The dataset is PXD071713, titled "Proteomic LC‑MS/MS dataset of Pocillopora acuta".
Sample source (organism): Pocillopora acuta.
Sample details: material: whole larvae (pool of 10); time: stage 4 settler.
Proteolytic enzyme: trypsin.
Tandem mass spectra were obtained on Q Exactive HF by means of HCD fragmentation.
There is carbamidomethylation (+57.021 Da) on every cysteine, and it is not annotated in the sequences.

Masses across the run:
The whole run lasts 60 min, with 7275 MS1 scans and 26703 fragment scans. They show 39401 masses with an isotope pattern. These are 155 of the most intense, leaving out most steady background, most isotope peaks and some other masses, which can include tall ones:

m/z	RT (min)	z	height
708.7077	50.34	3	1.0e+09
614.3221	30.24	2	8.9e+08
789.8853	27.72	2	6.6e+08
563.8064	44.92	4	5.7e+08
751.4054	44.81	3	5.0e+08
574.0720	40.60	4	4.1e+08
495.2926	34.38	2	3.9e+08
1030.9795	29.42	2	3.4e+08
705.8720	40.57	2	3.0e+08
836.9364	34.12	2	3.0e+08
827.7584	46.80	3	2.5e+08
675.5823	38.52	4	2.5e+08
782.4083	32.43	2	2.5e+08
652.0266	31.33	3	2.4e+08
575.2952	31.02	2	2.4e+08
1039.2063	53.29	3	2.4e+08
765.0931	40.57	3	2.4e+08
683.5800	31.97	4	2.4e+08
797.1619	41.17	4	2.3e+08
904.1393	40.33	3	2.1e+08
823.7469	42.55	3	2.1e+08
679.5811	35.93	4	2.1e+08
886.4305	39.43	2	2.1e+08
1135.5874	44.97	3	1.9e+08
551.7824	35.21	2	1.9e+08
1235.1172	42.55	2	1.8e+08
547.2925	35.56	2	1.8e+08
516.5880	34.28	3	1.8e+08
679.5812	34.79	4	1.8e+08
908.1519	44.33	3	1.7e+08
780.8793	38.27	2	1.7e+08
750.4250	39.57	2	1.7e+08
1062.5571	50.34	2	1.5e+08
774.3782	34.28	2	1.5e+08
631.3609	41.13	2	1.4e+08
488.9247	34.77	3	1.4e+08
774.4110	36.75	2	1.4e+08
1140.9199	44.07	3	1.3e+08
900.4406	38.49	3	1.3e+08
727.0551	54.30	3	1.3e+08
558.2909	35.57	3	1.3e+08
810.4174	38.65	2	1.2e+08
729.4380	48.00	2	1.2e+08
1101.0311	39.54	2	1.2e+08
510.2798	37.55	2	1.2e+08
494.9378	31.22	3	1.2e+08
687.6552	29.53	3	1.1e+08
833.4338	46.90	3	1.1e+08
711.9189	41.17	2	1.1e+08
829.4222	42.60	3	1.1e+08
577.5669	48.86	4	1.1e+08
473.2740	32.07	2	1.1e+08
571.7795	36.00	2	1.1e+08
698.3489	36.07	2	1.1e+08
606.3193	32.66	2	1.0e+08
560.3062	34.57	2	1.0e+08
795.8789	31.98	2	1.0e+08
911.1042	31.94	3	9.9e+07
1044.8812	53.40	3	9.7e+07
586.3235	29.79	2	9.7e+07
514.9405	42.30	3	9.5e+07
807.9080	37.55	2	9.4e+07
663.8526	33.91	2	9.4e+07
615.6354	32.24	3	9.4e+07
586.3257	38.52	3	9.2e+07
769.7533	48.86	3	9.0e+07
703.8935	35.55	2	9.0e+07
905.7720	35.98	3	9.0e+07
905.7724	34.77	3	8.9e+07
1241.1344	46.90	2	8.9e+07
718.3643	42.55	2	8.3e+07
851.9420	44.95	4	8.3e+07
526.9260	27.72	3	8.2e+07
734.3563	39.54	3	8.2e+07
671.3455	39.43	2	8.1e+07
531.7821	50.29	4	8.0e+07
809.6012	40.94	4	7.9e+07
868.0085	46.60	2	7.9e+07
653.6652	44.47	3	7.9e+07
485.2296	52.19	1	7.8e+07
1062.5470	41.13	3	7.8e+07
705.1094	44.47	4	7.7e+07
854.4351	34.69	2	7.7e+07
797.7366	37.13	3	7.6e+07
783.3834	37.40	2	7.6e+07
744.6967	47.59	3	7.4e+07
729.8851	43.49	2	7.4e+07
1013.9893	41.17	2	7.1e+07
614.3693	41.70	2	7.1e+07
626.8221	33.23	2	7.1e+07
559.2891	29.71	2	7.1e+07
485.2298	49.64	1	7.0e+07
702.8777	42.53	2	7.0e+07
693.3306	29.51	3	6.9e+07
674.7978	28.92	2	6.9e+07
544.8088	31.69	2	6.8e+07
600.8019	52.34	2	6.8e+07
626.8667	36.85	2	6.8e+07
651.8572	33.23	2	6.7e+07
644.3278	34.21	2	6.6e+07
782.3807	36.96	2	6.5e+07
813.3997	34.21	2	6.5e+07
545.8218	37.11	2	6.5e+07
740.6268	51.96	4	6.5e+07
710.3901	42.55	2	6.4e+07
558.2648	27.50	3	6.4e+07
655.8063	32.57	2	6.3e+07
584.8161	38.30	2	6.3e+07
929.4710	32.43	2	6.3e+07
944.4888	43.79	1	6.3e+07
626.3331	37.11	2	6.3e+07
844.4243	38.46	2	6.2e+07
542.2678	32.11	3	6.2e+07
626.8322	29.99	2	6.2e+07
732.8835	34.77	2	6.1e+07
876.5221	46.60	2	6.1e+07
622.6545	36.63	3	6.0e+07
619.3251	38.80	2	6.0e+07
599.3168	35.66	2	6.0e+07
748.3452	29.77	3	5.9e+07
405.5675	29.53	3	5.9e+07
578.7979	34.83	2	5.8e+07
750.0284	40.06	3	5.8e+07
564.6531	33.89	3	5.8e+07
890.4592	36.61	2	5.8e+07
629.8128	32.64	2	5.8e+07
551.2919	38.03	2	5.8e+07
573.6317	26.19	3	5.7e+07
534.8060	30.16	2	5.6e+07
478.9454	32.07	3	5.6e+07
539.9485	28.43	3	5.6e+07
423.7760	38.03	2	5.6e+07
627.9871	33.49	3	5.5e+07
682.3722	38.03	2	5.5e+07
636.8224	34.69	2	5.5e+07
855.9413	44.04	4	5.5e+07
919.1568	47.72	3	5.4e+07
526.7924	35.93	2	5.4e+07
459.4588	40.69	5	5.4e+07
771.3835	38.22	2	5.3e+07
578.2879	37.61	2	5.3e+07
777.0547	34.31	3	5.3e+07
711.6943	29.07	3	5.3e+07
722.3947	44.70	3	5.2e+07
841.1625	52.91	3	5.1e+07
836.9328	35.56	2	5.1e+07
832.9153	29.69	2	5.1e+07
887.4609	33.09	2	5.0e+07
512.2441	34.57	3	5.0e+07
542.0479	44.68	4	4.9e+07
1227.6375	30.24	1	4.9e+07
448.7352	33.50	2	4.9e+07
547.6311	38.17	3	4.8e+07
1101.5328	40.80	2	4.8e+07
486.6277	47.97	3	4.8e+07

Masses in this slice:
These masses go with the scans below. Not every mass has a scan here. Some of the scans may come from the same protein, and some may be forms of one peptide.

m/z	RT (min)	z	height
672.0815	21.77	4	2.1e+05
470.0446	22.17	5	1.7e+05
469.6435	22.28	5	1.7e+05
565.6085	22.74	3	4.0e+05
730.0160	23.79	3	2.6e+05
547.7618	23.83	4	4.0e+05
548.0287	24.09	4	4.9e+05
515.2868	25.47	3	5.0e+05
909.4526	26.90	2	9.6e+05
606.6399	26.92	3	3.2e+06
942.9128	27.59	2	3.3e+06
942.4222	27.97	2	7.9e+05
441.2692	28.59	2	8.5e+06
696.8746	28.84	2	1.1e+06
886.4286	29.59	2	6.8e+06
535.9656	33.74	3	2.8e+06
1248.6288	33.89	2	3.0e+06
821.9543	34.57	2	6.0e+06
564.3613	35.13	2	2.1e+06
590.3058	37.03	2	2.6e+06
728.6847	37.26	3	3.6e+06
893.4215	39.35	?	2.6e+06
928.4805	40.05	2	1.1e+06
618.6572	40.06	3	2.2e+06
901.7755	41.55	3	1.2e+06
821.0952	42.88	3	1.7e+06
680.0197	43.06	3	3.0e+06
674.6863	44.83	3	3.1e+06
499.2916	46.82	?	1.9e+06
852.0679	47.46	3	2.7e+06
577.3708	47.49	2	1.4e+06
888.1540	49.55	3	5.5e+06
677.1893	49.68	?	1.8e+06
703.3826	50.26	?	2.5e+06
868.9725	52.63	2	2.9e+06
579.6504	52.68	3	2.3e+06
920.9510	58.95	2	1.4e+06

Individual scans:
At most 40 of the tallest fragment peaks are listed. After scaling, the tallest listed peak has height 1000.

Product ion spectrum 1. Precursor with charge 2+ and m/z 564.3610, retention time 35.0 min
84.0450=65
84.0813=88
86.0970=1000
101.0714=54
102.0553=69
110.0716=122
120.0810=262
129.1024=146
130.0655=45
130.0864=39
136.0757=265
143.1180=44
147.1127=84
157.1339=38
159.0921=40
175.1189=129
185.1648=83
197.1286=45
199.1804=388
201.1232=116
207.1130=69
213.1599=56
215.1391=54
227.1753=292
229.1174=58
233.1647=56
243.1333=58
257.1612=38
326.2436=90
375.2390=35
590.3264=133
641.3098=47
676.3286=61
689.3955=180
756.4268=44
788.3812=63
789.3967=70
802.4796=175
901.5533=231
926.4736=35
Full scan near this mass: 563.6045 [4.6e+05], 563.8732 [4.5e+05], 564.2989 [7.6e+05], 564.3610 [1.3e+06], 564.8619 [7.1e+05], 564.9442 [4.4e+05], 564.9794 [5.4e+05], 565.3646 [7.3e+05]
Assigned peaks:
* 86.0970 = imm L/I
* 199.1804 = a2
* 227.1753 = b2
* 901.5533 = y8
* 689.3955 = y6
* 802.4796 = y7
* 590.3264 = y5
* 175.1189 = y1
* 201.1232 = internal-VT
* 326.2436 = b3
* 185.1648 = internal-IV-CO
* 213.1599 = internal-IV
* 375.2390 = y3
First choice: LIVLVTNSIR
Conf.: very strong
Protein: Vitellogenin domain-containing protein (pdam_00007541, A0A3M6V559, Pocillopora damicornis)

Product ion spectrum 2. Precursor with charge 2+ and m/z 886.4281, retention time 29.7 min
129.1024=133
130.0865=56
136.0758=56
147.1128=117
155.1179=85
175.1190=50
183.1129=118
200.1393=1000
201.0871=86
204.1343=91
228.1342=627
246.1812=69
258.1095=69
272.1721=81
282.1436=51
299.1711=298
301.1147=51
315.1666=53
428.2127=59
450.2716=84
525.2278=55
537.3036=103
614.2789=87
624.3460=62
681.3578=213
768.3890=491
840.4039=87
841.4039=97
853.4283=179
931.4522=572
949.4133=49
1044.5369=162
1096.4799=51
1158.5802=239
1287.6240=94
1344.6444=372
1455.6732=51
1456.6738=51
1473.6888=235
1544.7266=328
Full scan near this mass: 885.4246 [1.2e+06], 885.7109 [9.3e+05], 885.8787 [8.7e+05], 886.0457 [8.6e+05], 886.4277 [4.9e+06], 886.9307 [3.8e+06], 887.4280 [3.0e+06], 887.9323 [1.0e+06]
Assigned peaks:
* 200.1393 = a2
* 228.1342 = b2
* 931.4522 = y9
* 768.3890 = y8
* 1344.6444 = y13
* 1544.7266 = y15
* 299.1711 = b3
* 1158.5802 = y11
* 1473.6888 = y14
* 681.3578 = y7
* 1044.5369 = y10
* 129.1024 = y1-H2O
* 147.1128 = y1
* 537.3036 = y5
* 841.4039 = b8
* 1287.6240 = y12
* 614.2789 = b6
* 201.0871 = internal-AE
* 450.2716 = y4
* 258.1095 = internal-AEG
* 246.1812 = y2
* 428.2127 = b4
* 130.0865 = y1-NH3
* 136.0758 = imm Y
* 282.1436 = b3-NH3
* 1456.6738 = y14-H2O isotope
* 301.1147 = internal-GEN
* 1455.6732 = y14-H2O
First choice: NIAEGENLYSGSSGFVK
Conf.: very strong
Protein: ShKT domain-containing protein (pdam_00018963, A0A3M6TMX2, Pocillopora damicornis)

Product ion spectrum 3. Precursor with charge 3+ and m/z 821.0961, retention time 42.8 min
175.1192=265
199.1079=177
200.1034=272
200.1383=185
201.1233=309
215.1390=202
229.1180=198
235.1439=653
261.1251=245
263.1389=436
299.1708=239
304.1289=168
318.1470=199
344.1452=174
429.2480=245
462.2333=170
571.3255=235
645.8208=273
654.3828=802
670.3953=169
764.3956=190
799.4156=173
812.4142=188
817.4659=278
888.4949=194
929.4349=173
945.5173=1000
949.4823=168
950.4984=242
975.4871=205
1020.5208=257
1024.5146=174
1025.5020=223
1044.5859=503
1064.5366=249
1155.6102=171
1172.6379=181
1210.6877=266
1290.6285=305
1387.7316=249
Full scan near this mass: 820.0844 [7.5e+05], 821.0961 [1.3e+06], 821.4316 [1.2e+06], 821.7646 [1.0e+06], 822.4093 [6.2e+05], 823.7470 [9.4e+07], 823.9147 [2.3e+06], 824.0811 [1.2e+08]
Assigned peaks:
* 945.5173 = y9
* 235.1439 = a2
* 1044.5859 = y10
* 263.1389 = b2
* 201.1233 = internal-LD-CO
* 817.4659 = y7
* 200.1034 = internal-AQ
* 1387.7316 = y13
* 1064.5366 = y20^2
* 299.1708 = internal-VAQ
* 571.3255 = y5
* 975.4871 = b9
* 229.1180 = internal-LD
* 888.4949 = y8
* 1172.6379 = y11
* 799.4156 = y15-H2O^2
* 1155.6102 = y11-NH3
* 462.2333 = b4
* 670.3953 = y6
First choice: YVAQVLDGEVNTQVGAFVSSHLK
Conf.: very strong
Protein: a variant or close relative of Vitellogenin domain-containing protein (pdam_00007541, A0A3M6V559, Pocillopora damicornis)

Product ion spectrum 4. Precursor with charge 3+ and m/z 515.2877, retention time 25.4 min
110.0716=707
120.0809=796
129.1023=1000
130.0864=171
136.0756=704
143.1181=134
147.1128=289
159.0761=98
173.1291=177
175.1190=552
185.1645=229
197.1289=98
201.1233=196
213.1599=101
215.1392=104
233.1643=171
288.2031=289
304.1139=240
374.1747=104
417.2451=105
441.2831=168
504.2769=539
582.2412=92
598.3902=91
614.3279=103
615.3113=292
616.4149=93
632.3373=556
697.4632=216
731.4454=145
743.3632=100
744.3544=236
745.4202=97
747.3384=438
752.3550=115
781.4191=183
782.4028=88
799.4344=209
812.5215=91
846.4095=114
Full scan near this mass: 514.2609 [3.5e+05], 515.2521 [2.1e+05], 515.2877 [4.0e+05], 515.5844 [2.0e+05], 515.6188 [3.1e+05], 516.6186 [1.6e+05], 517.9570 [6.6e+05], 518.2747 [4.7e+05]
Assigned peaks:
* 632.3373 = y5
* 175.1190 = y1
* 504.2769 = y4
* 615.3113 = y5-NH3
* 799.4344 = b8
* 781.4191 = b8-H2O
* 441.2831 = b4
* 417.2451 = y3
* 614.3279 = y5-H2O
* 745.4202 = y6
* 782.4028 = b8-NH3
First choice: KAQLPSSSLQSLER
Conf.: strong
Protein: AIMP2 thioredoxin-like domain-containing protein (pdam_00009347, A0A3M6ULZ2, Pocillopora damicornis)

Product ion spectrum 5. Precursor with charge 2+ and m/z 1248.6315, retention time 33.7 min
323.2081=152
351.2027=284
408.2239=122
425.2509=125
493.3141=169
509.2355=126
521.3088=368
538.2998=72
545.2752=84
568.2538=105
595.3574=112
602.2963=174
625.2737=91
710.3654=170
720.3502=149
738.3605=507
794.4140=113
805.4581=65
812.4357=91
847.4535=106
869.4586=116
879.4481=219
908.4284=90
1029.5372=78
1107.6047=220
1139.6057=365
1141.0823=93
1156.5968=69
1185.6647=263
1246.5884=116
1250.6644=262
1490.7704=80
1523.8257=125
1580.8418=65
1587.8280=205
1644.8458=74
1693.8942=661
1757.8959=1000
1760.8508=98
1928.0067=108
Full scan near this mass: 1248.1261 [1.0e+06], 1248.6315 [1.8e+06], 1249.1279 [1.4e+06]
Assigned peaks:
* 1587.8280 = y13
* 794.4140 = y13^2
* 1644.8458 = b15
First choice: SPRNGEIPGVDYVFLSLEEFAR via the M+1 peak
Conf.: very weak
Runners-up: SPRN(+0.98)GEIPGVDYVFLSLEEFAR (very weak)
Protein: Membrane-associated guanylate kinase, WW and PDZ domain-containing protein 2 (pdam_00018165, A0A3M6UZ84, Pocillopora damicornis), if the peptide is right

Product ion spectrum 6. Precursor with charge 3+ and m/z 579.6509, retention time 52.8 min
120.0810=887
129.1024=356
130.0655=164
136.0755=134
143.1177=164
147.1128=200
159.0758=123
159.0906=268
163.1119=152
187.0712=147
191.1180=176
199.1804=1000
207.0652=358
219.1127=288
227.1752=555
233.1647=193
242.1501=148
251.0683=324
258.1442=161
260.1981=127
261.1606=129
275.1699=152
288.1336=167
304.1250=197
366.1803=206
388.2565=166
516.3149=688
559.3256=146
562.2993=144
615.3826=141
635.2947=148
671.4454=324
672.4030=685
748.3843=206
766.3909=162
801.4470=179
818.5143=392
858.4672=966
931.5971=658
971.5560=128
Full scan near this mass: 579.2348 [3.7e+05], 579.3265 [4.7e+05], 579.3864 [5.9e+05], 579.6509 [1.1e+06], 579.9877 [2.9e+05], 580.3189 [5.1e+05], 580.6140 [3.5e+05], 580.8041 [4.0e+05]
Assigned peaks:
* 858.4672 = y9
* 120.0810 = imm F
* 516.3149 = y5
* 672.4030 = y7
* 129.1024 = y1-H2O
* 219.1127 = b2
* 159.0906 = imm W
* 366.1803 = b3
* 748.3843 = b6-H2O
* 147.1128 = y1
* 233.1647 = internal-FI-CO
* 801.4470 = y8
* 191.1180 = a2
* 288.1336 = internal-TW
* 388.2565 = y3
* 766.3909 = b6
* 258.1442 = y2-NH3
* 275.1699 = y2
* 242.1501 = internal-LQ
* 187.0712 = internal-GE
* 562.2993 = b5-H2O
* 615.3826 = y6
* 261.1606 = internal-FI
* 971.5560 = y10
* 159.0758 = internal-GE-CO
First choice: FAFITWIGEGVGALQK
Conf.: very strong
Protein: Coactosin-like protein (pdam_00003627, A0A3M6V211, Pocillopora damicornis)

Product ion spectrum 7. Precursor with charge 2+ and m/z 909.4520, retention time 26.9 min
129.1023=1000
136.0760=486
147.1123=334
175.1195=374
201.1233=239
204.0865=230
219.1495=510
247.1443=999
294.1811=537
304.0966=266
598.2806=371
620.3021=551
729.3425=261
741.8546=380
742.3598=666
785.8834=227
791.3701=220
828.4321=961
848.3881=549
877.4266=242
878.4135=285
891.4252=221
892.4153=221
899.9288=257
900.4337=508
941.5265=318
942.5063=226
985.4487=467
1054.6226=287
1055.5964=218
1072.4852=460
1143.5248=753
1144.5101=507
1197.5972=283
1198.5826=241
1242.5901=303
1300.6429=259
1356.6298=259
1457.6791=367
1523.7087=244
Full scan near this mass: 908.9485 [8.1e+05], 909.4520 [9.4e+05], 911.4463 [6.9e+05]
Assigned peaks:
* 129.1023 = y1-H2O
* 247.1443 = b2
* 1143.5248 = y11
* 620.3021 = y5
* 848.3881 = y8
* 294.1811 = y2
* 219.1495 = a2
* 900.4337 = precursor-NH3^2
* 985.4487 = y9
* 1072.4852 = y10
* 1457.6791 = y14
* 147.1123 = y1
* 1242.5901 = y12
* 1197.5972 = b12
* 729.3425 = y14^2
* 1356.6298 = y13
* 1523.7087 = b15
* 785.8834 = y15^2
* 791.3701 = y7
First choice: VFITNVASHGGNPNDFK via the M+1 peak
Conf.: strong
Protein: CUB domain-containing protein (PMEA_00012283, A0AAU9WTQ1, Pocillopora meandrina)

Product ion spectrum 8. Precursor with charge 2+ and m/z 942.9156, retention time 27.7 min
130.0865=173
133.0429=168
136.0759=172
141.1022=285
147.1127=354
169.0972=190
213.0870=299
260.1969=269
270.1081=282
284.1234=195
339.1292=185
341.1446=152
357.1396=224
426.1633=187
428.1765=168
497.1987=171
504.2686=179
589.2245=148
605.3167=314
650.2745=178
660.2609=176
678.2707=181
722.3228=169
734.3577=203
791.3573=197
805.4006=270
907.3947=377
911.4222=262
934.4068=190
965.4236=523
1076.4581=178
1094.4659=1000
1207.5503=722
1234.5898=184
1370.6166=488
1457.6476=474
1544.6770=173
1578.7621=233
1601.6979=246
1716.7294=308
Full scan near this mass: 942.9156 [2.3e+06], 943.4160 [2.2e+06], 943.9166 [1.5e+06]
Assigned peaks: nothing assigned
First choice: not identified

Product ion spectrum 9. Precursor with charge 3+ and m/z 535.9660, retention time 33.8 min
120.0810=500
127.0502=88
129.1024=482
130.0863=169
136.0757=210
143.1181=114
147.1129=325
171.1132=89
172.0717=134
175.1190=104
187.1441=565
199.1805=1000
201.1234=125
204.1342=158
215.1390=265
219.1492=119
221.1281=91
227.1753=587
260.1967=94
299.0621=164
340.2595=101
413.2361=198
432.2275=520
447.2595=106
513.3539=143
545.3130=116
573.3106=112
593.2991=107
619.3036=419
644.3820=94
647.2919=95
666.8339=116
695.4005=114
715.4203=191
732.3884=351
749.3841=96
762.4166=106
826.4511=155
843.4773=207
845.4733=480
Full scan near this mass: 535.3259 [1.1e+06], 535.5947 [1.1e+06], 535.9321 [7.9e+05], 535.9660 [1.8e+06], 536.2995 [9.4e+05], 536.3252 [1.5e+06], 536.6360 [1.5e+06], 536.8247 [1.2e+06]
Assigned peaks:
* 187.1441 = a2
* 120.0810 = imm F
* 129.1024 = y1-H2O
* 147.1129 = y1
* 215.1390 = b2
* 130.0863 = y1-NH3
* 204.1342 = y2
* 573.3106 = y11^2
* 447.2595 = y4
First choice: TLVFTGAELLNKDGK
Conf.: strong
Protein: Acyl-coenzyme A thioesterase 13 (pdam_00010257, A0A3M6TB37, Pocillopora damicornis)

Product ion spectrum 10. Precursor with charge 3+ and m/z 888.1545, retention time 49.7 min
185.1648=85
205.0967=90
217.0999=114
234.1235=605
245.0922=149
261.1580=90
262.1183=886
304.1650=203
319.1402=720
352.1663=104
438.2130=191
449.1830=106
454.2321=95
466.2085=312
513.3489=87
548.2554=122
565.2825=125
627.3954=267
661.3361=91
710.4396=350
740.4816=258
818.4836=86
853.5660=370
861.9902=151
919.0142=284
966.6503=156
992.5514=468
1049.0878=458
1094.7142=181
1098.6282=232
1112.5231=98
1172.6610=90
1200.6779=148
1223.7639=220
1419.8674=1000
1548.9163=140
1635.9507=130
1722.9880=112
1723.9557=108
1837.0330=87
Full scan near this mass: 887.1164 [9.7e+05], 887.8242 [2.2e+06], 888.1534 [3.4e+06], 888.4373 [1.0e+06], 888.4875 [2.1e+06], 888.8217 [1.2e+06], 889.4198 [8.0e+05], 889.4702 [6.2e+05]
Assigned peaks:
* 1419.8674 = y12
* 262.1183 = b2
* 319.1402 = b3
* 234.1235 = a2
* 992.5514 = y17^2
* 1049.0878 = y18^2
* 853.5660 = y7
* 710.4396 = y12^2
* 466.2085 = b4
* 919.0142 = y16^2
* 627.3954 = y5
* 740.4816 = y6
* 1098.6282 = y19^2
* 1223.7639 = y10
* 304.1650 = internal-GFV
* 438.2130 = a4
* 1094.7142 = y9
* 966.6503 = y8
* 861.9902 = y15^2
* 245.0922 = b2-NH3
* 1200.6779 = y21^2
* 1548.9163 = y13
* 1635.9507 = y14
* 565.2825 = b5
* 548.2554 = b5-NH3
* 1722.9880 = y15
* 449.1830 = b4-NH3
* 352.1663 = internal-FGF
* 454.2321 = internal-PVEQ
* 661.3361 = b6-NH3
* 205.0967 = internal-FG
* 513.3489 = y4
* 1837.0330 = y16
* 818.4836 = y14^2
First choice: NFGFVIFNSSEPVEQILINRPIK via the M+1 peak
Conf.: very strong
Protein: NTF2 domain-containing protein (pdam_00001712, A0A3M6UQL8, Pocillopora damicornis)

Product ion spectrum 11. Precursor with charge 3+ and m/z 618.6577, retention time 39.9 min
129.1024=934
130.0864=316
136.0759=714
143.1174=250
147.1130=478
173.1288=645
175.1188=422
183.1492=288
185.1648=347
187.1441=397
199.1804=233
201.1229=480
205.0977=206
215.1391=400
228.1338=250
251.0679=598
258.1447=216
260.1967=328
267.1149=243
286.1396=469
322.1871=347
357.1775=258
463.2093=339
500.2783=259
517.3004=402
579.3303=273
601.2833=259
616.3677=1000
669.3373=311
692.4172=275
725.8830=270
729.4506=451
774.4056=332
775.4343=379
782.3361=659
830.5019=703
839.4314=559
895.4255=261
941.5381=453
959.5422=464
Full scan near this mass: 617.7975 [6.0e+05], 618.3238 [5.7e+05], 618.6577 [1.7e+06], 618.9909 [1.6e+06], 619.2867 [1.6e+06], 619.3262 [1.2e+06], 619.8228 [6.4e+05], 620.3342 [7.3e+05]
Assigned peaks:
* 616.3677 = y5
* 129.1024 = y1-H2O
* 830.5019 = y7
* 782.3361 = b6
* 147.1130 = y1
* 959.5422 = y8
* 941.5381 = y8-H2O
* 729.4506 = y6
* 517.3004 = y4
* 260.1967 = y2
* 130.0864 = y1-NH3
* 669.3373 = b11^2
* 895.4255 = b7
* 357.1775 = internal-VQE
* 267.1149 = a2
First choice: M(+15.99)FTKEEIETLVQEIK
Conf.: very strong
Protein: Proteasome subunit alpha type (pdam_00016066, A0A3M6TVJ9, Pocillopora damicornis)

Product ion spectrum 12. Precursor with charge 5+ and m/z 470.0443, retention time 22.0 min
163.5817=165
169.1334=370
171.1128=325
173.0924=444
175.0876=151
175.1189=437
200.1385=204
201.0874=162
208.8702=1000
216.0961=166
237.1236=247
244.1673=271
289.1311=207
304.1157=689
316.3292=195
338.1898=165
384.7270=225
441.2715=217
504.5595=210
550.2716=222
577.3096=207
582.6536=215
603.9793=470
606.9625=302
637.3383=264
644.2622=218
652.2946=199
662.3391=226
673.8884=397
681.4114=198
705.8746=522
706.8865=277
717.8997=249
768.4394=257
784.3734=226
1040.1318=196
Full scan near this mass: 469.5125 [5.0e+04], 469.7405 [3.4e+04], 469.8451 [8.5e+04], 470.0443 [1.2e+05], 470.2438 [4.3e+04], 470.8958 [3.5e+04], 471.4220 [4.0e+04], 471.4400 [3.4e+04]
Assigned peaks:
* 705.8746 = y12^2
* 175.1189 = y1
* 171.1128 = b2
* 768.4394 = y6
* 384.7270 = y6^2
* 441.2715 = y7^2
* 200.1385 = y3-NH3^2
* 681.4114 = y5
First choice: VAEAFQCKPVEGM(+15.99)LSHQLKR via the M+2 peak
Conf.: moderate
Runners-up: VAEAFQCKP(+15.99)VEGMLSHQLKR via the M+2 peak (very weak)
Protein: Peptidase M24 domain-containing protein (PMEA_00015435, A0AAU9X2C8, Pocillopora meandrina)

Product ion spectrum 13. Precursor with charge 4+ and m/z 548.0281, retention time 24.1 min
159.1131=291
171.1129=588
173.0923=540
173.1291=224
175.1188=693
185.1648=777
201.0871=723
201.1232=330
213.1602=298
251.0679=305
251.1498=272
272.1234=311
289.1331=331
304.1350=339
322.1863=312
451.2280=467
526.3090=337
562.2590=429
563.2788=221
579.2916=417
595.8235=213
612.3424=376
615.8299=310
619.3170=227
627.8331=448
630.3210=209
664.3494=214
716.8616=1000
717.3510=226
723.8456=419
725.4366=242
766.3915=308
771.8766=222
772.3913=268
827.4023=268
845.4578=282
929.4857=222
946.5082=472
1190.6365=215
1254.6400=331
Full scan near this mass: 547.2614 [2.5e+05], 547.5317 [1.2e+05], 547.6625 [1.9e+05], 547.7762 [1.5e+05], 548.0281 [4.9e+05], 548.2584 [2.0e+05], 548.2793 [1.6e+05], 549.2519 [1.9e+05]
Assigned peaks:
* 171.1129 = b2
* 627.8331 = y11^2
* 579.2916 = y10^2
* 612.3424 = y5
* 1254.6400 = y11
* 272.1234 = internal-AEA
* 827.4023 = y14-NH3^2
* 725.4366 = y6
* 619.3170 = y11-NH3^2
* 771.8766 = y13^2
* 929.4857 = y8
* 630.3210 = y16^3
First choice: VAEAFQCKPVEGM(+15.99)LSHQLK via the M+1 peak
Conf.: strong
Protein: Peptidase M24 domain-containing protein (PMEA_00015435, A0AAU9X2C8, Pocillopora meandrina)

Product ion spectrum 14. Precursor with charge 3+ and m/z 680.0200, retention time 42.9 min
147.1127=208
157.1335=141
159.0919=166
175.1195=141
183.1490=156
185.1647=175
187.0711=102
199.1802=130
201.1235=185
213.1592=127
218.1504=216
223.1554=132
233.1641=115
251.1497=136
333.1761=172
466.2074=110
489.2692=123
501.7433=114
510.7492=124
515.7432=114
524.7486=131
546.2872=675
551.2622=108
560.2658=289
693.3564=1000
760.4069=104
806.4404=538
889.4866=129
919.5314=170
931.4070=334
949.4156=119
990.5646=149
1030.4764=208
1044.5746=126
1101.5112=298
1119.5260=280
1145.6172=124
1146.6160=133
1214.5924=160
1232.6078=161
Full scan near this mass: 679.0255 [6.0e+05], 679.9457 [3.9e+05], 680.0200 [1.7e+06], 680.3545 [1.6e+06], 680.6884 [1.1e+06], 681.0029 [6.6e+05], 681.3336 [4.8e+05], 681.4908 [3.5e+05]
Assigned peaks:
* 693.3564 = y7
* 546.2872 = y6
* 806.4404 = y8
* 931.4070 = b9-H2O
* 1101.5112 = b11-H2O
* 560.2658 = b11^2
* 1119.5260 = b11
* 218.1504 = y2
* 147.1127 = y1
* 1030.4764 = b10-H2O
* 201.1235 = y2-NH3
* 333.1761 = y3
* 919.5314 = y9
* 1232.6078 = b12
* 1214.5924 = b12-H2O
* 990.5646 = y10
* 524.7486 = b10^2
* 489.2692 = y5
* 949.4156 = b9
* 515.7432 = b10-H2O^2
* 466.2074 = b9-H2O^2
* 551.2622 = b11-H2O^2
* 187.0711 = b2
First choice: EGAM(+15.99)SRPFGVALLFGGVDAK
Conf.: very strong
Protein: Proteasome subunit alpha type (pdam_00016066, A0A3M6TVJ9, Pocillopora damicornis)

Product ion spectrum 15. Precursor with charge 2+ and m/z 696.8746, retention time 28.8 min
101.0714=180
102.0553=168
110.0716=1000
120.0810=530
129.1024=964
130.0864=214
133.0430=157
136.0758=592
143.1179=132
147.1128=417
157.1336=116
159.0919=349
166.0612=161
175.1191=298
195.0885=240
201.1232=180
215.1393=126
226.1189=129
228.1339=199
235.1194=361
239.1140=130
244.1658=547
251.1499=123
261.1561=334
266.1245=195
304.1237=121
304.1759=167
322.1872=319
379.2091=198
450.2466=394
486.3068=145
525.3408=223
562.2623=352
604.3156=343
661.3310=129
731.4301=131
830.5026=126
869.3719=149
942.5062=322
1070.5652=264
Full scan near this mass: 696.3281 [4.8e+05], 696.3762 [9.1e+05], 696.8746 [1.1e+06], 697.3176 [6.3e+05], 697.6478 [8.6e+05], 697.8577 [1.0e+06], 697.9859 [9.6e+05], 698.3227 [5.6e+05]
Assigned peaks:
* 110.0716 = imm H
* 129.1024 = y1-H2O
* 147.1128 = y1
* 450.2466 = b5
* 562.2623 = y4
* 159.0919 = imm W
* 604.3156 = y11^2
* 261.1561 = y2
* 942.5062 = y8
* 322.1872 = b3
* 1070.5652 = y10
* 195.0885 = internal-HG
* 130.0864 = y1-NH3
* 379.2091 = b4
* 266.1245 = internal-HGA
* 304.1759 = b3-H2O
* 661.3310 = y5
* 226.1189 = internal-GAP
* 251.1499 = internal-LH
* 157.1336 = a2
First choice: ALHGAPALVWDNK via the M+1 peak
Conf.: very strong
Protein: ShKT domain-containing protein (pdam_00018963, A0A3M6TMX2, Pocillopora damicornis)

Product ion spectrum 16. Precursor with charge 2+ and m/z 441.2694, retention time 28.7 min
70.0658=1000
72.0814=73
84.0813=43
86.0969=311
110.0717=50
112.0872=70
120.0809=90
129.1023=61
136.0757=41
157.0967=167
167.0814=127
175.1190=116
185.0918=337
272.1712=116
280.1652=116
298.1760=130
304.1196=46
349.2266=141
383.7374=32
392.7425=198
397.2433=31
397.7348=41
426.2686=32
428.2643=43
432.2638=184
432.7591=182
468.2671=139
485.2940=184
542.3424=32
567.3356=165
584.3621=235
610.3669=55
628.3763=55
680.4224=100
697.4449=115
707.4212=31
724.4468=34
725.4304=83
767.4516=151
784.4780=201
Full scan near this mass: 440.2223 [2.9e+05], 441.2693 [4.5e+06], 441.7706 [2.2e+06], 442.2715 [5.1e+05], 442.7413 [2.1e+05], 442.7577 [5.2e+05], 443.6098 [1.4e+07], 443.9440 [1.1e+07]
Assigned peaks:
* 70.0658 = imm P
* 784.4780 = y6
* 392.7425 = y6^2
* 432.2638 = precursor-H2O^2
* 432.7591 = precursor-NH3^2
* 767.4516 = y6-NH3
* 175.1190 = y1
* 272.1712 = y2
* 72.0814 = imm V
* 112.0872 = imm R-NH3
* 610.3669 = b5
* 84.0813 = imm K-NH3
* 383.7374 = y6-H2O^2
* 707.4212 = b6
First choice: PERVKPR
Conf.: weak
Runners-up: RPEVKPR (very weak)

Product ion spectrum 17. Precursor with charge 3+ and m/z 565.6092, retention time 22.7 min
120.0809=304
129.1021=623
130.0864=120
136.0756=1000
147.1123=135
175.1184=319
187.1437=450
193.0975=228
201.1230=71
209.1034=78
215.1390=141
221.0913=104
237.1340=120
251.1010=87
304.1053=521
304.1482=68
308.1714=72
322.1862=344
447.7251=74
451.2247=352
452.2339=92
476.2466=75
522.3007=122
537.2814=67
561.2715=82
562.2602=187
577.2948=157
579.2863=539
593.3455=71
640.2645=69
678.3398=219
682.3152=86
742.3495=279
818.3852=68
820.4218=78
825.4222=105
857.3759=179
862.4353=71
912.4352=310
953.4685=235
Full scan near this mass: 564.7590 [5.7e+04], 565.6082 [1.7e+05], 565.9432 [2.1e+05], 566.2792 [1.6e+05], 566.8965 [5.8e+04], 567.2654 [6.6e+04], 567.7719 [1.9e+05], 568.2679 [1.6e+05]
Assigned peaks:
* 136.0756 = imm Y
* 579.2863 = y4
* 187.1437 = a2
* 451.2247 = y3
* 322.1862 = y2
* 175.1184 = y1
* 120.0809 = imm F
* 742.3495 = y5
* 953.4685 = b10
* 562.2602 = y4-NH3
* 857.3759 = y6
* 215.1390 = b2
* 522.3007 = b5
* 237.1340 = internal-VH
* 561.2715 = y4-H2O
* 209.1034 = internal-HA
* 820.4218 = b9-H2O
* 308.1714 = internal-VHA
First choice: TIVHAASGTDYQEFR
Conf.: very strong
Protein: Coactosin-like protein (pdam_00003627, A0A3M6V211, Pocillopora damicornis)

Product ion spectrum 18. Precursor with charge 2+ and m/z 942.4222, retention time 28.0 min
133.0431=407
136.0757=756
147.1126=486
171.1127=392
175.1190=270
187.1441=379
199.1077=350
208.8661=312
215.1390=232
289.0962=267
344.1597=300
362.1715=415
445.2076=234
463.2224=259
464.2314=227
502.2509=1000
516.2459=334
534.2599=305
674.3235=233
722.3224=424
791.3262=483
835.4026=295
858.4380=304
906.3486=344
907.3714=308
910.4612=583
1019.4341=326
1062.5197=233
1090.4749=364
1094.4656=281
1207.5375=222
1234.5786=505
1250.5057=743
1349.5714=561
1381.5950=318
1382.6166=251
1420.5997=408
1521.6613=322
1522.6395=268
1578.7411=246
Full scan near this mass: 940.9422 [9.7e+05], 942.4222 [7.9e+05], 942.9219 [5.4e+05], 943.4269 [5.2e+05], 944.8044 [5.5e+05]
Assigned peaks:
* 1234.5786 = y11
* 147.1126 = y1
* 722.3224 = y6
* 1420.5997 = b12
* 133.0431 = imm C(cam)
* 187.1441 = a2
* 1381.5950 = y12
* 835.4026 = y7
* 1062.5197 = y9
* 215.1390 = b2
* 464.2314 = y4
First choice: TLCQM(+15.99)GDNLIEEETSK
Conf.: very strong
Protein: Peptidase M24 domain-containing protein (PMEA_00015435, A0AAU9X2C8, Pocillopora meandrina)
Probable co-eluting peptide: TPYTAVCAIDCEPEEK, 2+, precursor 941.91. Ions: b2 199.1077, b3 362.1715, y4 502.2509, y6 791.3262, y7 906.3486, y8 1019.4341, y9 1090.4749, y10 1250.5057, y11 1349.5714, y13 1521.6613

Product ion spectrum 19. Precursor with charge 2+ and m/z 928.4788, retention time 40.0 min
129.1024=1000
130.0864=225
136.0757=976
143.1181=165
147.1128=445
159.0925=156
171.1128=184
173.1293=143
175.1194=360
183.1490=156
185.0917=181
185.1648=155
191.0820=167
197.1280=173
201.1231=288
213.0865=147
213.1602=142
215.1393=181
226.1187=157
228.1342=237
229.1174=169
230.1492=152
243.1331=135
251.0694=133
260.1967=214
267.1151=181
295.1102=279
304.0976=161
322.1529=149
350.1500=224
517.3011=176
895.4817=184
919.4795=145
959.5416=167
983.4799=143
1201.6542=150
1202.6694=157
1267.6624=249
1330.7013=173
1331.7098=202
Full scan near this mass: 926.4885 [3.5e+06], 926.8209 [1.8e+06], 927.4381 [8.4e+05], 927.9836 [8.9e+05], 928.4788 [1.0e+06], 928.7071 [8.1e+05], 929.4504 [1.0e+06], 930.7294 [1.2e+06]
Assigned peaks:
* 129.1024 = y1-H2O
* 147.1128 = y1
* 295.1102 = b2
* 130.0864 = y1-NH3
* 260.1967 = y2
* 1331.7098 = y11 isotope
* 895.4817 = precursor-CH4SO^2
* 267.1151 = a2
* 517.3011 = y4
* 1330.7013 = y11
* 959.5416 = y8
* 1201.6542 = y10
First choice: M(+15.99)FTKEEIETLVQEIK via the M+2 peak
Conf.: very strong
Protein: Proteasome subunit alpha type (pdam_00016066, A0A3M6TVJ9, Pocillopora damicornis)

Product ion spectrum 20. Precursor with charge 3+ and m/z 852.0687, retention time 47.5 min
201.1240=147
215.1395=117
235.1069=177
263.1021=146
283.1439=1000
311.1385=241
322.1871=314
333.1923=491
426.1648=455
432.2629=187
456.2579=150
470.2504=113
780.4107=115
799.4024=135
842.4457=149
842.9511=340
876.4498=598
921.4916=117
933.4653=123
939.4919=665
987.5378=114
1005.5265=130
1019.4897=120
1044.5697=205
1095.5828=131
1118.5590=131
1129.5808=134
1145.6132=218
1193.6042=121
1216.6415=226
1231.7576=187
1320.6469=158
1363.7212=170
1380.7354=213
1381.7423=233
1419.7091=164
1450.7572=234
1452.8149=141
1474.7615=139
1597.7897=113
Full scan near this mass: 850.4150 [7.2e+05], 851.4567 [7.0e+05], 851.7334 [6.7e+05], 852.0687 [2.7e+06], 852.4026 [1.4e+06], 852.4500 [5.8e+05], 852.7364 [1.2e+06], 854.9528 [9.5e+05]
Assigned peaks:
* 283.1439 = a2
* 876.4498 = y16^2
* 333.1923 = y2
* 426.1648 = b3
* 311.1385 = b2
* 1450.7572 = y13
* 1216.6415 = y11
* 1145.6132 = y10
* 1044.5697 = y9
* 432.2629 = y3
* 235.1069 = internal-FS
* 1363.7212 = y12
* 456.2579 = internal-AVVW
* 263.1021 = internal-DF
* 799.4024 = y14^2
* 933.4653 = y17^2
* 987.5378 = y8
* 1597.7897 = y14
First choice: FYDFDNPGFSFATGHFTAVVWK via the M+1 peak
Conf.: very strong
Protein: ShKT domain-containing protein (pdam_00018963, A0A3M6TMX2, Pocillopora damicornis)

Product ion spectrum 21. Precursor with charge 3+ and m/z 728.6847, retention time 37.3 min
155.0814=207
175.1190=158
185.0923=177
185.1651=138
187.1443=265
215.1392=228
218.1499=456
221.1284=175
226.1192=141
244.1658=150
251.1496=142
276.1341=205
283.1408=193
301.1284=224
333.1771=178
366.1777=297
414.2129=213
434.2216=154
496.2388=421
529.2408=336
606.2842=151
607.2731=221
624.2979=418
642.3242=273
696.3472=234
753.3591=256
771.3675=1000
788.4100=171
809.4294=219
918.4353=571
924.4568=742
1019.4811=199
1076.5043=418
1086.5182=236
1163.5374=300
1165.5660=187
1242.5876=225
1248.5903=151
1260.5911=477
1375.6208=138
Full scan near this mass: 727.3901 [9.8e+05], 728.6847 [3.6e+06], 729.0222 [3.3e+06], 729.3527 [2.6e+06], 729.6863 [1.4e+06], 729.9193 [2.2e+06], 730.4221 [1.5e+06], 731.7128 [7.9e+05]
Assigned peaks:
* 771.3675 = y6
* 924.4568 = b8
* 918.4353 = y7
* 1260.5911 = y11
* 218.1499 = y2
* 496.2388 = y4
* 624.2979 = y5
* 1076.5043 = y9
* 529.2408 = internal-YHLD
* 1163.5374 = y10
* 366.1777 = internal-HLD
* 753.3591 = y6-H2O
* 696.3472 = b6
* 1242.5876 = y11-H2O
* 301.1284 = internal-YH
* 607.2731 = y5-NH3
* 809.4294 = b7
* 414.2129 = internal-LYH
* 155.0814 = b2
* 276.1341 = internal-FQ
* 1019.4811 = y8
* 283.1408 = b3
* 1165.5660 = b11
* 333.1771 = y3
* 185.0923 = internal-PS
* 606.2842 = y5-H2O
* 1248.5903 = b12-H2O
* 251.1496 = internal-HL
* 226.1192 = internal-PQ
* 1375.6208 = y12
First choice: GPQLYHLDPSGTFFQYDAK
Conf.: very strong
Protein: Proteasome subunit alpha type (pdam_00016066, A0A3M6TVJ9, Pocillopora damicornis)

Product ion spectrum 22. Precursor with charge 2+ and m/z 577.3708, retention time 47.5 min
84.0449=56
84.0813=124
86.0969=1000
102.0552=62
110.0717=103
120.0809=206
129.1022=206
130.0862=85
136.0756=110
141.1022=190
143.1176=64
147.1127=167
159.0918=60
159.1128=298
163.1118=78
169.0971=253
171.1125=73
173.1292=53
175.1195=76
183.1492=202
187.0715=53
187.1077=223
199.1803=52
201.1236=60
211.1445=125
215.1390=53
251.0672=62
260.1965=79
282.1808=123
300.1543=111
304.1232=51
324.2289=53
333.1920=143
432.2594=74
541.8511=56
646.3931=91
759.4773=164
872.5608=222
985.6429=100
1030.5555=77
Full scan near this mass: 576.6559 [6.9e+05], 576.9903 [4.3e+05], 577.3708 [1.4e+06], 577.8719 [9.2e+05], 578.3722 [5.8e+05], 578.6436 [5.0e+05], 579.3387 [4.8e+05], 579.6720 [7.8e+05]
Assigned peaks:
* 86.0969 = imm L/I
* 169.0971 = b2
* 872.5608 = y7
* 129.1022 = y1-H2O
* 183.1492 = internal-PI-CO
* 141.1022 = a2
* 147.1127 = y1
* 759.4773 = y6
* 333.1920 = y2
* 211.1445 = internal-PI
* 84.0813 = imm K-NH3
* 282.1808 = b3
* 985.6429 = y8
* 646.3931 = y5
* 130.0862 = y1-NH3
* 432.2594 = y3
* 159.0918 = imm W
* 541.8511 = y9^2
* 215.1390 = internal-LT
* 324.2289 = internal-PII
First choice: APIILTIVWK
Conf.: very strong
Protein: AIMP2 thioredoxin-like domain-containing protein (pdam_00009347, A0A3M6ULZ2, Pocillopora damicornis)

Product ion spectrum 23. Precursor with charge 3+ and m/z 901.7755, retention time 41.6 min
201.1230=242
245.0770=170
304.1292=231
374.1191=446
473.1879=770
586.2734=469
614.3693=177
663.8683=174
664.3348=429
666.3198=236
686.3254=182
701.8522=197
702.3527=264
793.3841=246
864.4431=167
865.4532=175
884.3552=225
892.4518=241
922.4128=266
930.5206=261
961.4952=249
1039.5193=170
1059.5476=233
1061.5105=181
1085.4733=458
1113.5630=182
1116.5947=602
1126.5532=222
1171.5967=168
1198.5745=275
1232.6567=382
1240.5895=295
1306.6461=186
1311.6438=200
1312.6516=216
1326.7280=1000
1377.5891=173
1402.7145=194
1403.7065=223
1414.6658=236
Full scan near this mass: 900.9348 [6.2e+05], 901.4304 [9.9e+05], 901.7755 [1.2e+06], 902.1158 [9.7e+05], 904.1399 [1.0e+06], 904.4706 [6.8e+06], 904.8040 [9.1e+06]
Assigned peaks:
* 1326.7280 = y12
* 1116.5947 = y10
* 922.4128 = b17-NH3^2
* 930.5206 = y8
* 666.3198 = b6
* 1059.5476 = y9
* 663.8683 = y12^2
* 1377.5891 = b12
First choice: SHQDVVSM(+15.99)FQAMPIGESVELEVVR
Conf.: very weak
Runners-up: SHQDVVSMFQAM(+15.99)PIGESVELEVVR (very weak)
Protein: Membrane-associated guanylate kinase, WW and PDZ domain-containing protein 2 (pdam_00018165, A0A3M6UZ84, Pocillopora damicornis), if the peptide is right

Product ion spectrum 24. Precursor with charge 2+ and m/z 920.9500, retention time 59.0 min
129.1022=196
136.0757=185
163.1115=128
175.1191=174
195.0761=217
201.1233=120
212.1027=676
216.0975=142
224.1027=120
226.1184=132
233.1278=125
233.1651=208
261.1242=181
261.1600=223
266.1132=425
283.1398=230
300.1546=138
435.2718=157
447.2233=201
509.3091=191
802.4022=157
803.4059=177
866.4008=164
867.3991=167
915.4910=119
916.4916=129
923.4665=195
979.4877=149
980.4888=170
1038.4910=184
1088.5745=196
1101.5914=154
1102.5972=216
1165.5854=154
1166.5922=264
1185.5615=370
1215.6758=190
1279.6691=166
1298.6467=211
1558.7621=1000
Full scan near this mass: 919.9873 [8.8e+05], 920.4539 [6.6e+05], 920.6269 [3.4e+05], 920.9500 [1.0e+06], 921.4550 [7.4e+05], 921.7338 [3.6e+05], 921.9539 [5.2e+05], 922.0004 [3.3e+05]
Assigned peaks:
* 1558.7621 = y12
* 212.1027 = b2
* 266.1132 = b3-NH3
* 1185.5615 = y9
* 283.1398 = b3
* 195.0761 = b2-NH3
* 1298.6467 = y10
* 923.4665 = y7
* 136.0757 = imm Y
* 1038.4910 = y8
* 261.1242 = internal-PY
* 803.4059 = b7
* 175.1191 = y1
* 435.2718 = y3
* 233.1278 = internal-PY-CO
First choice: NPAPYLFDEMIDFLR
Conf.: very strong
Protein: Vitellogenin domain-containing protein (pdam_00007541, A0A3M6V559, Pocillopora damicornis)
Probable co-eluting peptide: FLADIISVLGM(+15.99)TISEGR, 2+, precursor 919.49. Ions: b2 261.1600, b4 447.2233, y8 866.4008, y9 979.4877, y11 1165.5854

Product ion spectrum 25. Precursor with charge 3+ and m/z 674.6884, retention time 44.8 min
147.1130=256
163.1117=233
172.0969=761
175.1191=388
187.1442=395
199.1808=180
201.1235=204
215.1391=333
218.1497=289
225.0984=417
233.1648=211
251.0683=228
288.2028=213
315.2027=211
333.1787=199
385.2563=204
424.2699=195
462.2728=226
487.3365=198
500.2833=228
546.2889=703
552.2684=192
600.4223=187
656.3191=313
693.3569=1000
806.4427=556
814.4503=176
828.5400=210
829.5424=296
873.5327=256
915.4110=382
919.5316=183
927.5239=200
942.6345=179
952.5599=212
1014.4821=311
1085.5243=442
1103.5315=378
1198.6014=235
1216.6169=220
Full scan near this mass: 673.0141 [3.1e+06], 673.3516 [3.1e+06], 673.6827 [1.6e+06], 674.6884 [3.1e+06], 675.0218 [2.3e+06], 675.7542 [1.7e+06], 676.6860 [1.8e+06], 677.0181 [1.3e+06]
Relative to scan 14, this peptide measures about 15.99 Da lighter. The peaks in common include that scan's y1, y2, y3, y6, y7, y8 and y9. Shifted by that mass, divided by the ion's charge: that scan's b11 to 1103.5315, b11^2 to 552.2684, b12 to 1216.6169.
Assigned peaks:
* 693.3569 = y7
* 546.2889 = y6
* 806.4427 = y8
* 1085.5243 = b11-H2O
* 915.4110 = b9-H2O
* 1103.5315 = b11
* 1014.4821 = b10-H2O
* 218.1497 = y2
* 147.1130 = y1
* 1198.6014 = b12-H2O
* 1216.6169 = b12
* 201.1235 = y2-NH3
* 333.1787 = y3
* 552.2684 = b11^2
* 919.5316 = y9
First choice: EGAMSRPFGVALLFGGVDAK
Conf.: strong
Protein: Proteasome subunit alpha type (pdam_00016066, A0A3M6TVJ9, Pocillopora damicornis)

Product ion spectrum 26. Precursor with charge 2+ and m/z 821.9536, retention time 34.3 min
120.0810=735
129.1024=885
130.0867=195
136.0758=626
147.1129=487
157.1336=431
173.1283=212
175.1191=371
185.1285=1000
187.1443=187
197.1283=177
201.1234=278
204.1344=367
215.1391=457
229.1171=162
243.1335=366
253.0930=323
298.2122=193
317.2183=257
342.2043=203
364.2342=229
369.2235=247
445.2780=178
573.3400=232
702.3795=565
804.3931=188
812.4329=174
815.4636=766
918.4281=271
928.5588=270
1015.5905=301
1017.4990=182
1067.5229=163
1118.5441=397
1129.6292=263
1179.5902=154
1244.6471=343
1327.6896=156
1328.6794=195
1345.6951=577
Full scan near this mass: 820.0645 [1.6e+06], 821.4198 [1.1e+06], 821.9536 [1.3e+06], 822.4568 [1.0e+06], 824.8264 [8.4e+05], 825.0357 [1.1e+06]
Assigned peaks:
* 185.1285 = b2
* 129.1024 = y1-H2O
* 815.4636 = y7
* 1345.6951 = y12
* 702.3795 = y6
* 147.1129 = y1
* 215.1391 = internal-IT
* 157.1336 = a2
* 204.1344 = y2
* 243.1335 = internal-IE
* 1244.6471 = y11
* 1015.5905 = y9
* 201.1234 = internal-SI
* 1129.6292 = y10
* 317.2183 = y3
* 573.3400 = y5
* 173.1283 = internal-SI-CO
* 1328.6794 = y12-NH3
* 130.0867 = y1-NH3
* 298.2122 = b3
* 187.1443 = internal-IT-CO
* 445.2780 = y4
* 197.1283 = internal-IT-H2O
* 1327.6896 = y12-H2O
First choice: IAITDNSIIEQQLGK
Conf.: very strong
Protein: Large ribosomal subunit protein uL30 (pdam_00011277, A0A3M6TRG4, Pocillopora damicornis)

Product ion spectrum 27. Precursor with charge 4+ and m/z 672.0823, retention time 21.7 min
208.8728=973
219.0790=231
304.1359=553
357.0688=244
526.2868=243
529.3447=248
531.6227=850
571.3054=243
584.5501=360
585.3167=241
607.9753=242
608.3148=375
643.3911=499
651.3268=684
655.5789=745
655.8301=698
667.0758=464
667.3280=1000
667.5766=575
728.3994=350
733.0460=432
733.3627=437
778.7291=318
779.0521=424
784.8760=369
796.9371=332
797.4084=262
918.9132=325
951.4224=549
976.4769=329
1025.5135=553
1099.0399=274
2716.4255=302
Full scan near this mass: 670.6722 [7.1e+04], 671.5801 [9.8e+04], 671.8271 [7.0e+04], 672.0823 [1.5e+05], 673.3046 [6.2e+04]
Assigned peaks:
* 667.3280 = precursor-NH3^4
* 531.6227 = y13^3
* 655.5789 = precursor-CH4SO^4
* 655.8301 = precursor-CH4SO^4 isotope
* 667.5766 = precursor-NH3^4 isotope
* 1025.5135 = y18^2
* 643.3911 = y5
* 667.0758 = precursor-H2O^4
* 733.0460 = y19^3
* 608.3148 = y16^3 isotope
* 728.3994 = y12^2
* 796.9371 = y13^2
* 778.7291 = y20^3
* 1099.0399 = y19^2
* 529.3447 = y4
* 607.9753 = y16^3
First choice: M(+15.99)TTHFVEGGDHGNREDKINQLIR via the M+2 peak
Conf.: strong
Protein: Large ribosomal subunit protein uL30 (pdam_00011277, A0A3M6TRG4, Pocillopora damicornis)

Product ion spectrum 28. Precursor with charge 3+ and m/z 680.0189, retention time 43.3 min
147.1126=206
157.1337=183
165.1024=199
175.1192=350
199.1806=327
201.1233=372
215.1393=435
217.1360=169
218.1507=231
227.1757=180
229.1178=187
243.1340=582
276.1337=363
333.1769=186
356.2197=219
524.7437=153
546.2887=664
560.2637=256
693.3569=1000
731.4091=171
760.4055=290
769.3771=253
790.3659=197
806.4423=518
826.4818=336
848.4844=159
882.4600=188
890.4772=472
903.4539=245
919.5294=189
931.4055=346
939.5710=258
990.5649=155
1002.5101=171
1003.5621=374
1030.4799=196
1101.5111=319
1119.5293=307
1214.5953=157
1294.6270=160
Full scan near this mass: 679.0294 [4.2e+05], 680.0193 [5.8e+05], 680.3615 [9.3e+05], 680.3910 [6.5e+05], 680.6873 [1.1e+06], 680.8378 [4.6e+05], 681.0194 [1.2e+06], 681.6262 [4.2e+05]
Same precursor as scan 14 and at about the same time. Shared peaks include scan 14's y1, y2, y3, y6, y7, y8, y9 and y10.
Assigned peaks:
* 693.3569 = y7
* 546.2887 = y6
* 806.4423 = y8
* 201.1233 = y2-NH3
* 931.4055 = b9-H2O
* 199.1806 = internal-LL-CO
* 1101.5111 = b11-H2O
* 1119.5293 = b11
* 560.2637 = b11^2
* 218.1507 = y2
* 147.1126 = y1
* 1030.4799 = b10-H2O
* 919.5294 = y9
* 882.4600 = y17-NH3^2
* 333.1769 = y3
* 227.1757 = internal-LL
* 1214.5953 = b12-H2O
* 990.5649 = y10
* 524.7437 = b10^2
First choice: EGAM(+15.99)SRPFGVALLFGGVDAK
Conf.: strong
Protein: Proteasome subunit alpha type (pdam_00016066, A0A3M6TVJ9, Pocillopora damicornis)

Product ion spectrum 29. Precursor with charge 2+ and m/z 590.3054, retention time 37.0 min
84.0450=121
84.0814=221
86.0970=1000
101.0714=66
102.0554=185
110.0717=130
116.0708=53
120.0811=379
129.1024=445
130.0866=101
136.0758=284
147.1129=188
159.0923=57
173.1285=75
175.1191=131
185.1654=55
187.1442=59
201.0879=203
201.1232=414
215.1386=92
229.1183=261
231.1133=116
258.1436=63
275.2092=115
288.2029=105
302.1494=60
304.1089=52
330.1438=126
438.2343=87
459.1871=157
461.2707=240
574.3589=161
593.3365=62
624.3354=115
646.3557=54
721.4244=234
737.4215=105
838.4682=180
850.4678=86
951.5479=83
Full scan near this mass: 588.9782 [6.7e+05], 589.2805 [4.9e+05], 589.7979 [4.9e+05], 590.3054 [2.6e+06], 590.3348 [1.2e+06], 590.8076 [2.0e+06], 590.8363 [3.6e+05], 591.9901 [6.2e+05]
Assigned peaks:
* 86.0970 = imm L/I
* 129.1024 = y1-H2O
* 120.0811 = imm F
* 461.2707 = y4
* 721.4244 = y6
* 84.0814 = imm K-NH3
* 201.0879 = internal-AE
* 147.1129 = y1
* 102.0554 = imm E
* 574.3589 = y5
* 459.1871 = b4
* 330.1438 = b3
* 84.0450 = a1
* 231.1133 = a2
* 275.2092 = y2
* 130.0866 = y1-NH3
* 850.4678 = y7
* 101.0714 = imm Q
* 258.1436 = internal-EK
* 302.1494 = a3
First choice: (-17.03)-QFAEFLGEKK
Conf.: very strong
Protein: glutathione transferase (PMEA_00024157, A0AAU9XIM6, Pocillopora meandrina)
Probable co-eluting peptide: DLLTLSVYQK, 2+, precursor 590.34. Ions: b2 229.1183, y3 438.2343, y5 624.3354, y6 737.4215, y7 838.4682, y8 951.5479

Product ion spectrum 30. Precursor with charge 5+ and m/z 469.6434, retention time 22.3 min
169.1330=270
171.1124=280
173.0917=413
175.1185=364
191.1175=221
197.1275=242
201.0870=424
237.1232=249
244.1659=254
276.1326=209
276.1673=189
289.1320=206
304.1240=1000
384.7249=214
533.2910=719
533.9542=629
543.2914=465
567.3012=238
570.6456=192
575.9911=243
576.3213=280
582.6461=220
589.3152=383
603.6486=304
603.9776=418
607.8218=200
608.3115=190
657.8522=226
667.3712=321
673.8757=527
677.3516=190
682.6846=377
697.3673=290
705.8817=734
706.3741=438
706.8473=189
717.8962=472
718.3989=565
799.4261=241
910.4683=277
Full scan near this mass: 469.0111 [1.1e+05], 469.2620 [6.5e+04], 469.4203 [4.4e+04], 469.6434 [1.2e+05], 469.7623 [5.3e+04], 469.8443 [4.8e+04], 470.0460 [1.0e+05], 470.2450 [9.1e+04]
Assigned peaks:
* 705.8817 = y12^2
* 673.8757 = y12-CH4SO^2
* 543.2914 = y9^2
* 175.1185 = y1
* 697.3673 = y12-NH3^2
* 171.1124 = b2
* 384.7249 = y6^2
* 607.8218 = y10^2
First choice: VAEAFQCKPVEGM(+15.99)LSHQLKR
Conf.: strong
Protein: Peptidase M24 domain-containing protein (PMEA_00015435, A0AAU9X2C8, Pocillopora meandrina)

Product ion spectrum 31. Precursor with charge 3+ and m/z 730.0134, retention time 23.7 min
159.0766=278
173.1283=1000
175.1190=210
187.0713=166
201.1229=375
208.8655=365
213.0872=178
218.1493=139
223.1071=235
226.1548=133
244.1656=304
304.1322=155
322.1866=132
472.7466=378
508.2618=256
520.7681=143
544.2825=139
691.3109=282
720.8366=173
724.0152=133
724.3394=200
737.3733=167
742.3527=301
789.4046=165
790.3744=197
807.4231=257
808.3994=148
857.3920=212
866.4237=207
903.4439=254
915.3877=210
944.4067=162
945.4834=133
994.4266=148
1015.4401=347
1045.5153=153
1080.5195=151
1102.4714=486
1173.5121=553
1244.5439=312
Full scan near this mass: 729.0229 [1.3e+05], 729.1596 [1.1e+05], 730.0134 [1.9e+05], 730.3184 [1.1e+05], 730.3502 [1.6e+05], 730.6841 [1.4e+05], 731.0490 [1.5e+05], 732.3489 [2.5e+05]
Against scan 17, the neutral mass is about 493.21 Da heavier. Recurring here: that scan's y1, y2, y5 and y6.
Assigned peaks:
* 1173.5121 = y10
* 1102.4714 = y9
* 472.7466 = b8^2
* 1015.4401 = y8
* 1244.5439 = y11
* 742.3527 = y5
* 691.3109 = y12^2
* 159.0766 = internal-AS
* 807.4231 = b7
* 508.2618 = b9^2
* 903.4439 = y16-NH3^2
* 223.1071 = a2
* 857.3920 = y6
* 175.1190 = y1
* 724.3394 = precursor-NH3^3
* 789.4046 = b7-H2O
* 724.0152 = precursor-H2O^3
* 322.1866 = y2
First choice: YSDKTIVHAASGTDYQEFR
Conf.: very strong
Protein: Coactosin-like protein (pdam_00003627, A0A3M6V211, Pocillopora damicornis)

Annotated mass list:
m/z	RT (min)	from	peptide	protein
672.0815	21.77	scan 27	M(+15.99)TTHFVEGGDHGNREDKINQLIR via the M+2 peak	Large ribosomal subunit protein uL30 (A0A3M6TRG4)
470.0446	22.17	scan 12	VAEAFQCKPVEGM(+15.99)LSHQLKR via the M+2 peak (site uncertain)	Peptidase M24 domain-containing protein (A0AAU9X2C8)
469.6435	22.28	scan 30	VAEAFQCKPVEGM(+15.99)LSHQLKR	Peptidase M24 domain-containing protein (A0AAU9X2C8)
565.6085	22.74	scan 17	TIVHAASGTDYQEFR	Coactosin-like protein (A0A3M6V211)
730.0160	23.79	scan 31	YSDKTIVHAASGTDYQEFR	Coactosin-like protein (A0A3M6V211)
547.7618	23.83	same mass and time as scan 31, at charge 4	YSDKTIVHAASGTDYQEFR	Coactosin-like protein (A0A3M6V211)
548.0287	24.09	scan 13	VAEAFQCKPVEGM(+15.99)LSHQLK via the M+1 peak	Peptidase M24 domain-containing protein (A0AAU9X2C8)
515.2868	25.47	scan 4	KAQLPSSSLQSLER	AIMP2 thioredoxin-like domain-containing protein (A0A3M6ULZ2)
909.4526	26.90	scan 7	VFITNVASHGGNPNDFK via the M+1 peak	CUB domain-containing protein (A0AAU9WTQ1)
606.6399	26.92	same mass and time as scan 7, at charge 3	VFITNVASHGGNPNDFK via the M+1 peak	CUB domain-containing protein (A0AAU9WTQ1)
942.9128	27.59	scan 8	unknown	-
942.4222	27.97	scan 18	TLCQM(+15.99)GDNLIEEETSK	Peptidase M24 domain-containing protein (A0AAU9X2C8)
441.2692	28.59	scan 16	PERVKPR (only a guess)	-
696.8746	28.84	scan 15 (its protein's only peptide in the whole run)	ALHGAPALVWDNK via the M+1 peak	ShKT domain-containing protein (A0A3M6TMX2) (rests on one peptide)
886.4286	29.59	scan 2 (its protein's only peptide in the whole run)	NIAEGENLYSGSSGFVK	ShKT domain-containing protein (A0A3M6TMX2) (rests on one peptide)
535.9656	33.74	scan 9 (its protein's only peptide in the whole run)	TLVFTGAELLNKDGK	Acyl-coenzyme A thioesterase 13 (A0A3M6TB37) (rests on one peptide)
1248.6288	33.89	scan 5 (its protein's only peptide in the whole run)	SPRNGEIPGVDYVFLSLEEFAR via the M+1 peak (only a guess)	Membrane-associated guanylate kinase, WW and PDZ domain-containing protein 2 (A0A3M6UZ84), if the peptide is right (rests on one peptide)
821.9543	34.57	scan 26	IAITDNSIIEQQLGK	Large ribosomal subunit protein uL30 (A0A3M6TRG4)
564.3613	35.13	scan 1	LIVLVTNSIR	Vitellogenin domain-containing protein (A0A3M6V559)
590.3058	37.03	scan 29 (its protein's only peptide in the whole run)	(-17.03)-QFAEFLGEKK	glutathione transferase (A0AAU9XIM6) (rests on one peptide)
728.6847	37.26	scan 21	GPQLYHLDPSGTFFQYDAK	Proteasome subunit alpha type (A0A3M6TVJ9)
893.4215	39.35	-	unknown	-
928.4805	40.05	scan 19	M(+15.99)FTKEEIETLVQEIK via the M+2 peak	Proteasome subunit alpha type (A0A3M6TVJ9)
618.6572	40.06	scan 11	M(+15.99)FTKEEIETLVQEIK	Proteasome subunit alpha type (A0A3M6TVJ9)
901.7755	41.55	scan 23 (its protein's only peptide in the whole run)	SHQDVVSM(+15.99)FQAMPIGESVELEVVR (only a guess)	Membrane-associated guanylate kinase, WW and PDZ domain-containing protein 2 (A0A3M6UZ84), if the peptide is right (rests on one peptide)
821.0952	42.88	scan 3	YVAQVLDGEVNTQVGAFVSSHLK	a variant or close relative of Vitellogenin domain-containing protein (A0A3M6V559)
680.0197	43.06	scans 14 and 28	EGAM(+15.99)SRPFGVALLFGGVDAK	Proteasome subunit alpha type (A0A3M6TVJ9)
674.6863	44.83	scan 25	EGAMSRPFGVALLFGGVDAK	Proteasome subunit alpha type (A0A3M6TVJ9)
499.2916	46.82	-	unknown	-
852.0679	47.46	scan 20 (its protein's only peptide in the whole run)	FYDFDNPGFSFATGHFTAVVWK via the M+1 peak	ShKT domain-containing protein (A0A3M6TMX2) (rests on one peptide)
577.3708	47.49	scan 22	APIILTIVWK	AIMP2 thioredoxin-like domain-containing protein (A0A3M6ULZ2)
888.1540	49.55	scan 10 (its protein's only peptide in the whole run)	NFGFVIFNSSEPVEQILINRPIK via the M+1 peak	NTF2 domain-containing protein (A0A3M6UQL8) (rests on one peptide)
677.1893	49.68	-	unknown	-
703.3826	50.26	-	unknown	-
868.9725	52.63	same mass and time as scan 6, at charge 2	FAFITWIGEGVGALQK	Coactosin-like protein (A0A3M6V211)
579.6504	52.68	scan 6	FAFITWIGEGVGALQK	Coactosin-like protein (A0A3M6V211)
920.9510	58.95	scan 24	NPAPYLFDEMIDFLR	Vitellogenin domain-containing protein (A0A3M6V559)

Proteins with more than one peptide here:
- Scans 1, 3 and 24: 3 peptides of Vitellogenin domain-containing protein (pdam_00007541, A0A3M6V559, Pocillopora damicornis) or of its close relatives.
- Scans 2, 15 and 20: 3 peptides of ShKT domain-containing protein (pdam_00018963, A0A3M6TMX2, Pocillopora damicornis). These scans cover residues 146-158, 181-197 and 212-233 of its 279 residues.
- Scans 4 and 22: 2 peptides of AIMP2 thioredoxin-like domain-containing protein (pdam_00009347, A0A3M6ULZ2, Pocillopora damicornis). These scans cover residues 45-58 and 161-170 of its 290 residues.
- Scans 6, 17 and 31: 3 peptides of Coactosin-like protein (pdam_00003627, A0A3M6V211, Pocillopora damicornis). These scans cover residues 30-48 and 75-90 of its 140 residues.
- Scans 11, 14, 19, 21, 25 and 28: 3 peptides of Proteasome subunit alpha type (pdam_00016066, A0A3M6TVJ9, Pocillopora damicornis). These scans cover residues 130-168 and 228-242 of its 242 residues.
- Scans 12, 13, 18 and 30: 3 peptides of Peptidase M24 domain-containing protein (PMEA_00015435, A0AAU9X2C8, Pocillopora meandrina). These scans cover residues 51-66 and 177-196 of its 386 residues.
- Scans 26 and 27: 2 peptides of Large ribosomal subunit protein uL30 (pdam_00011277, A0A3M6TRG4, Pocillopora damicornis). These scans cover residues 172-186 and 228-250 of its 253 residues.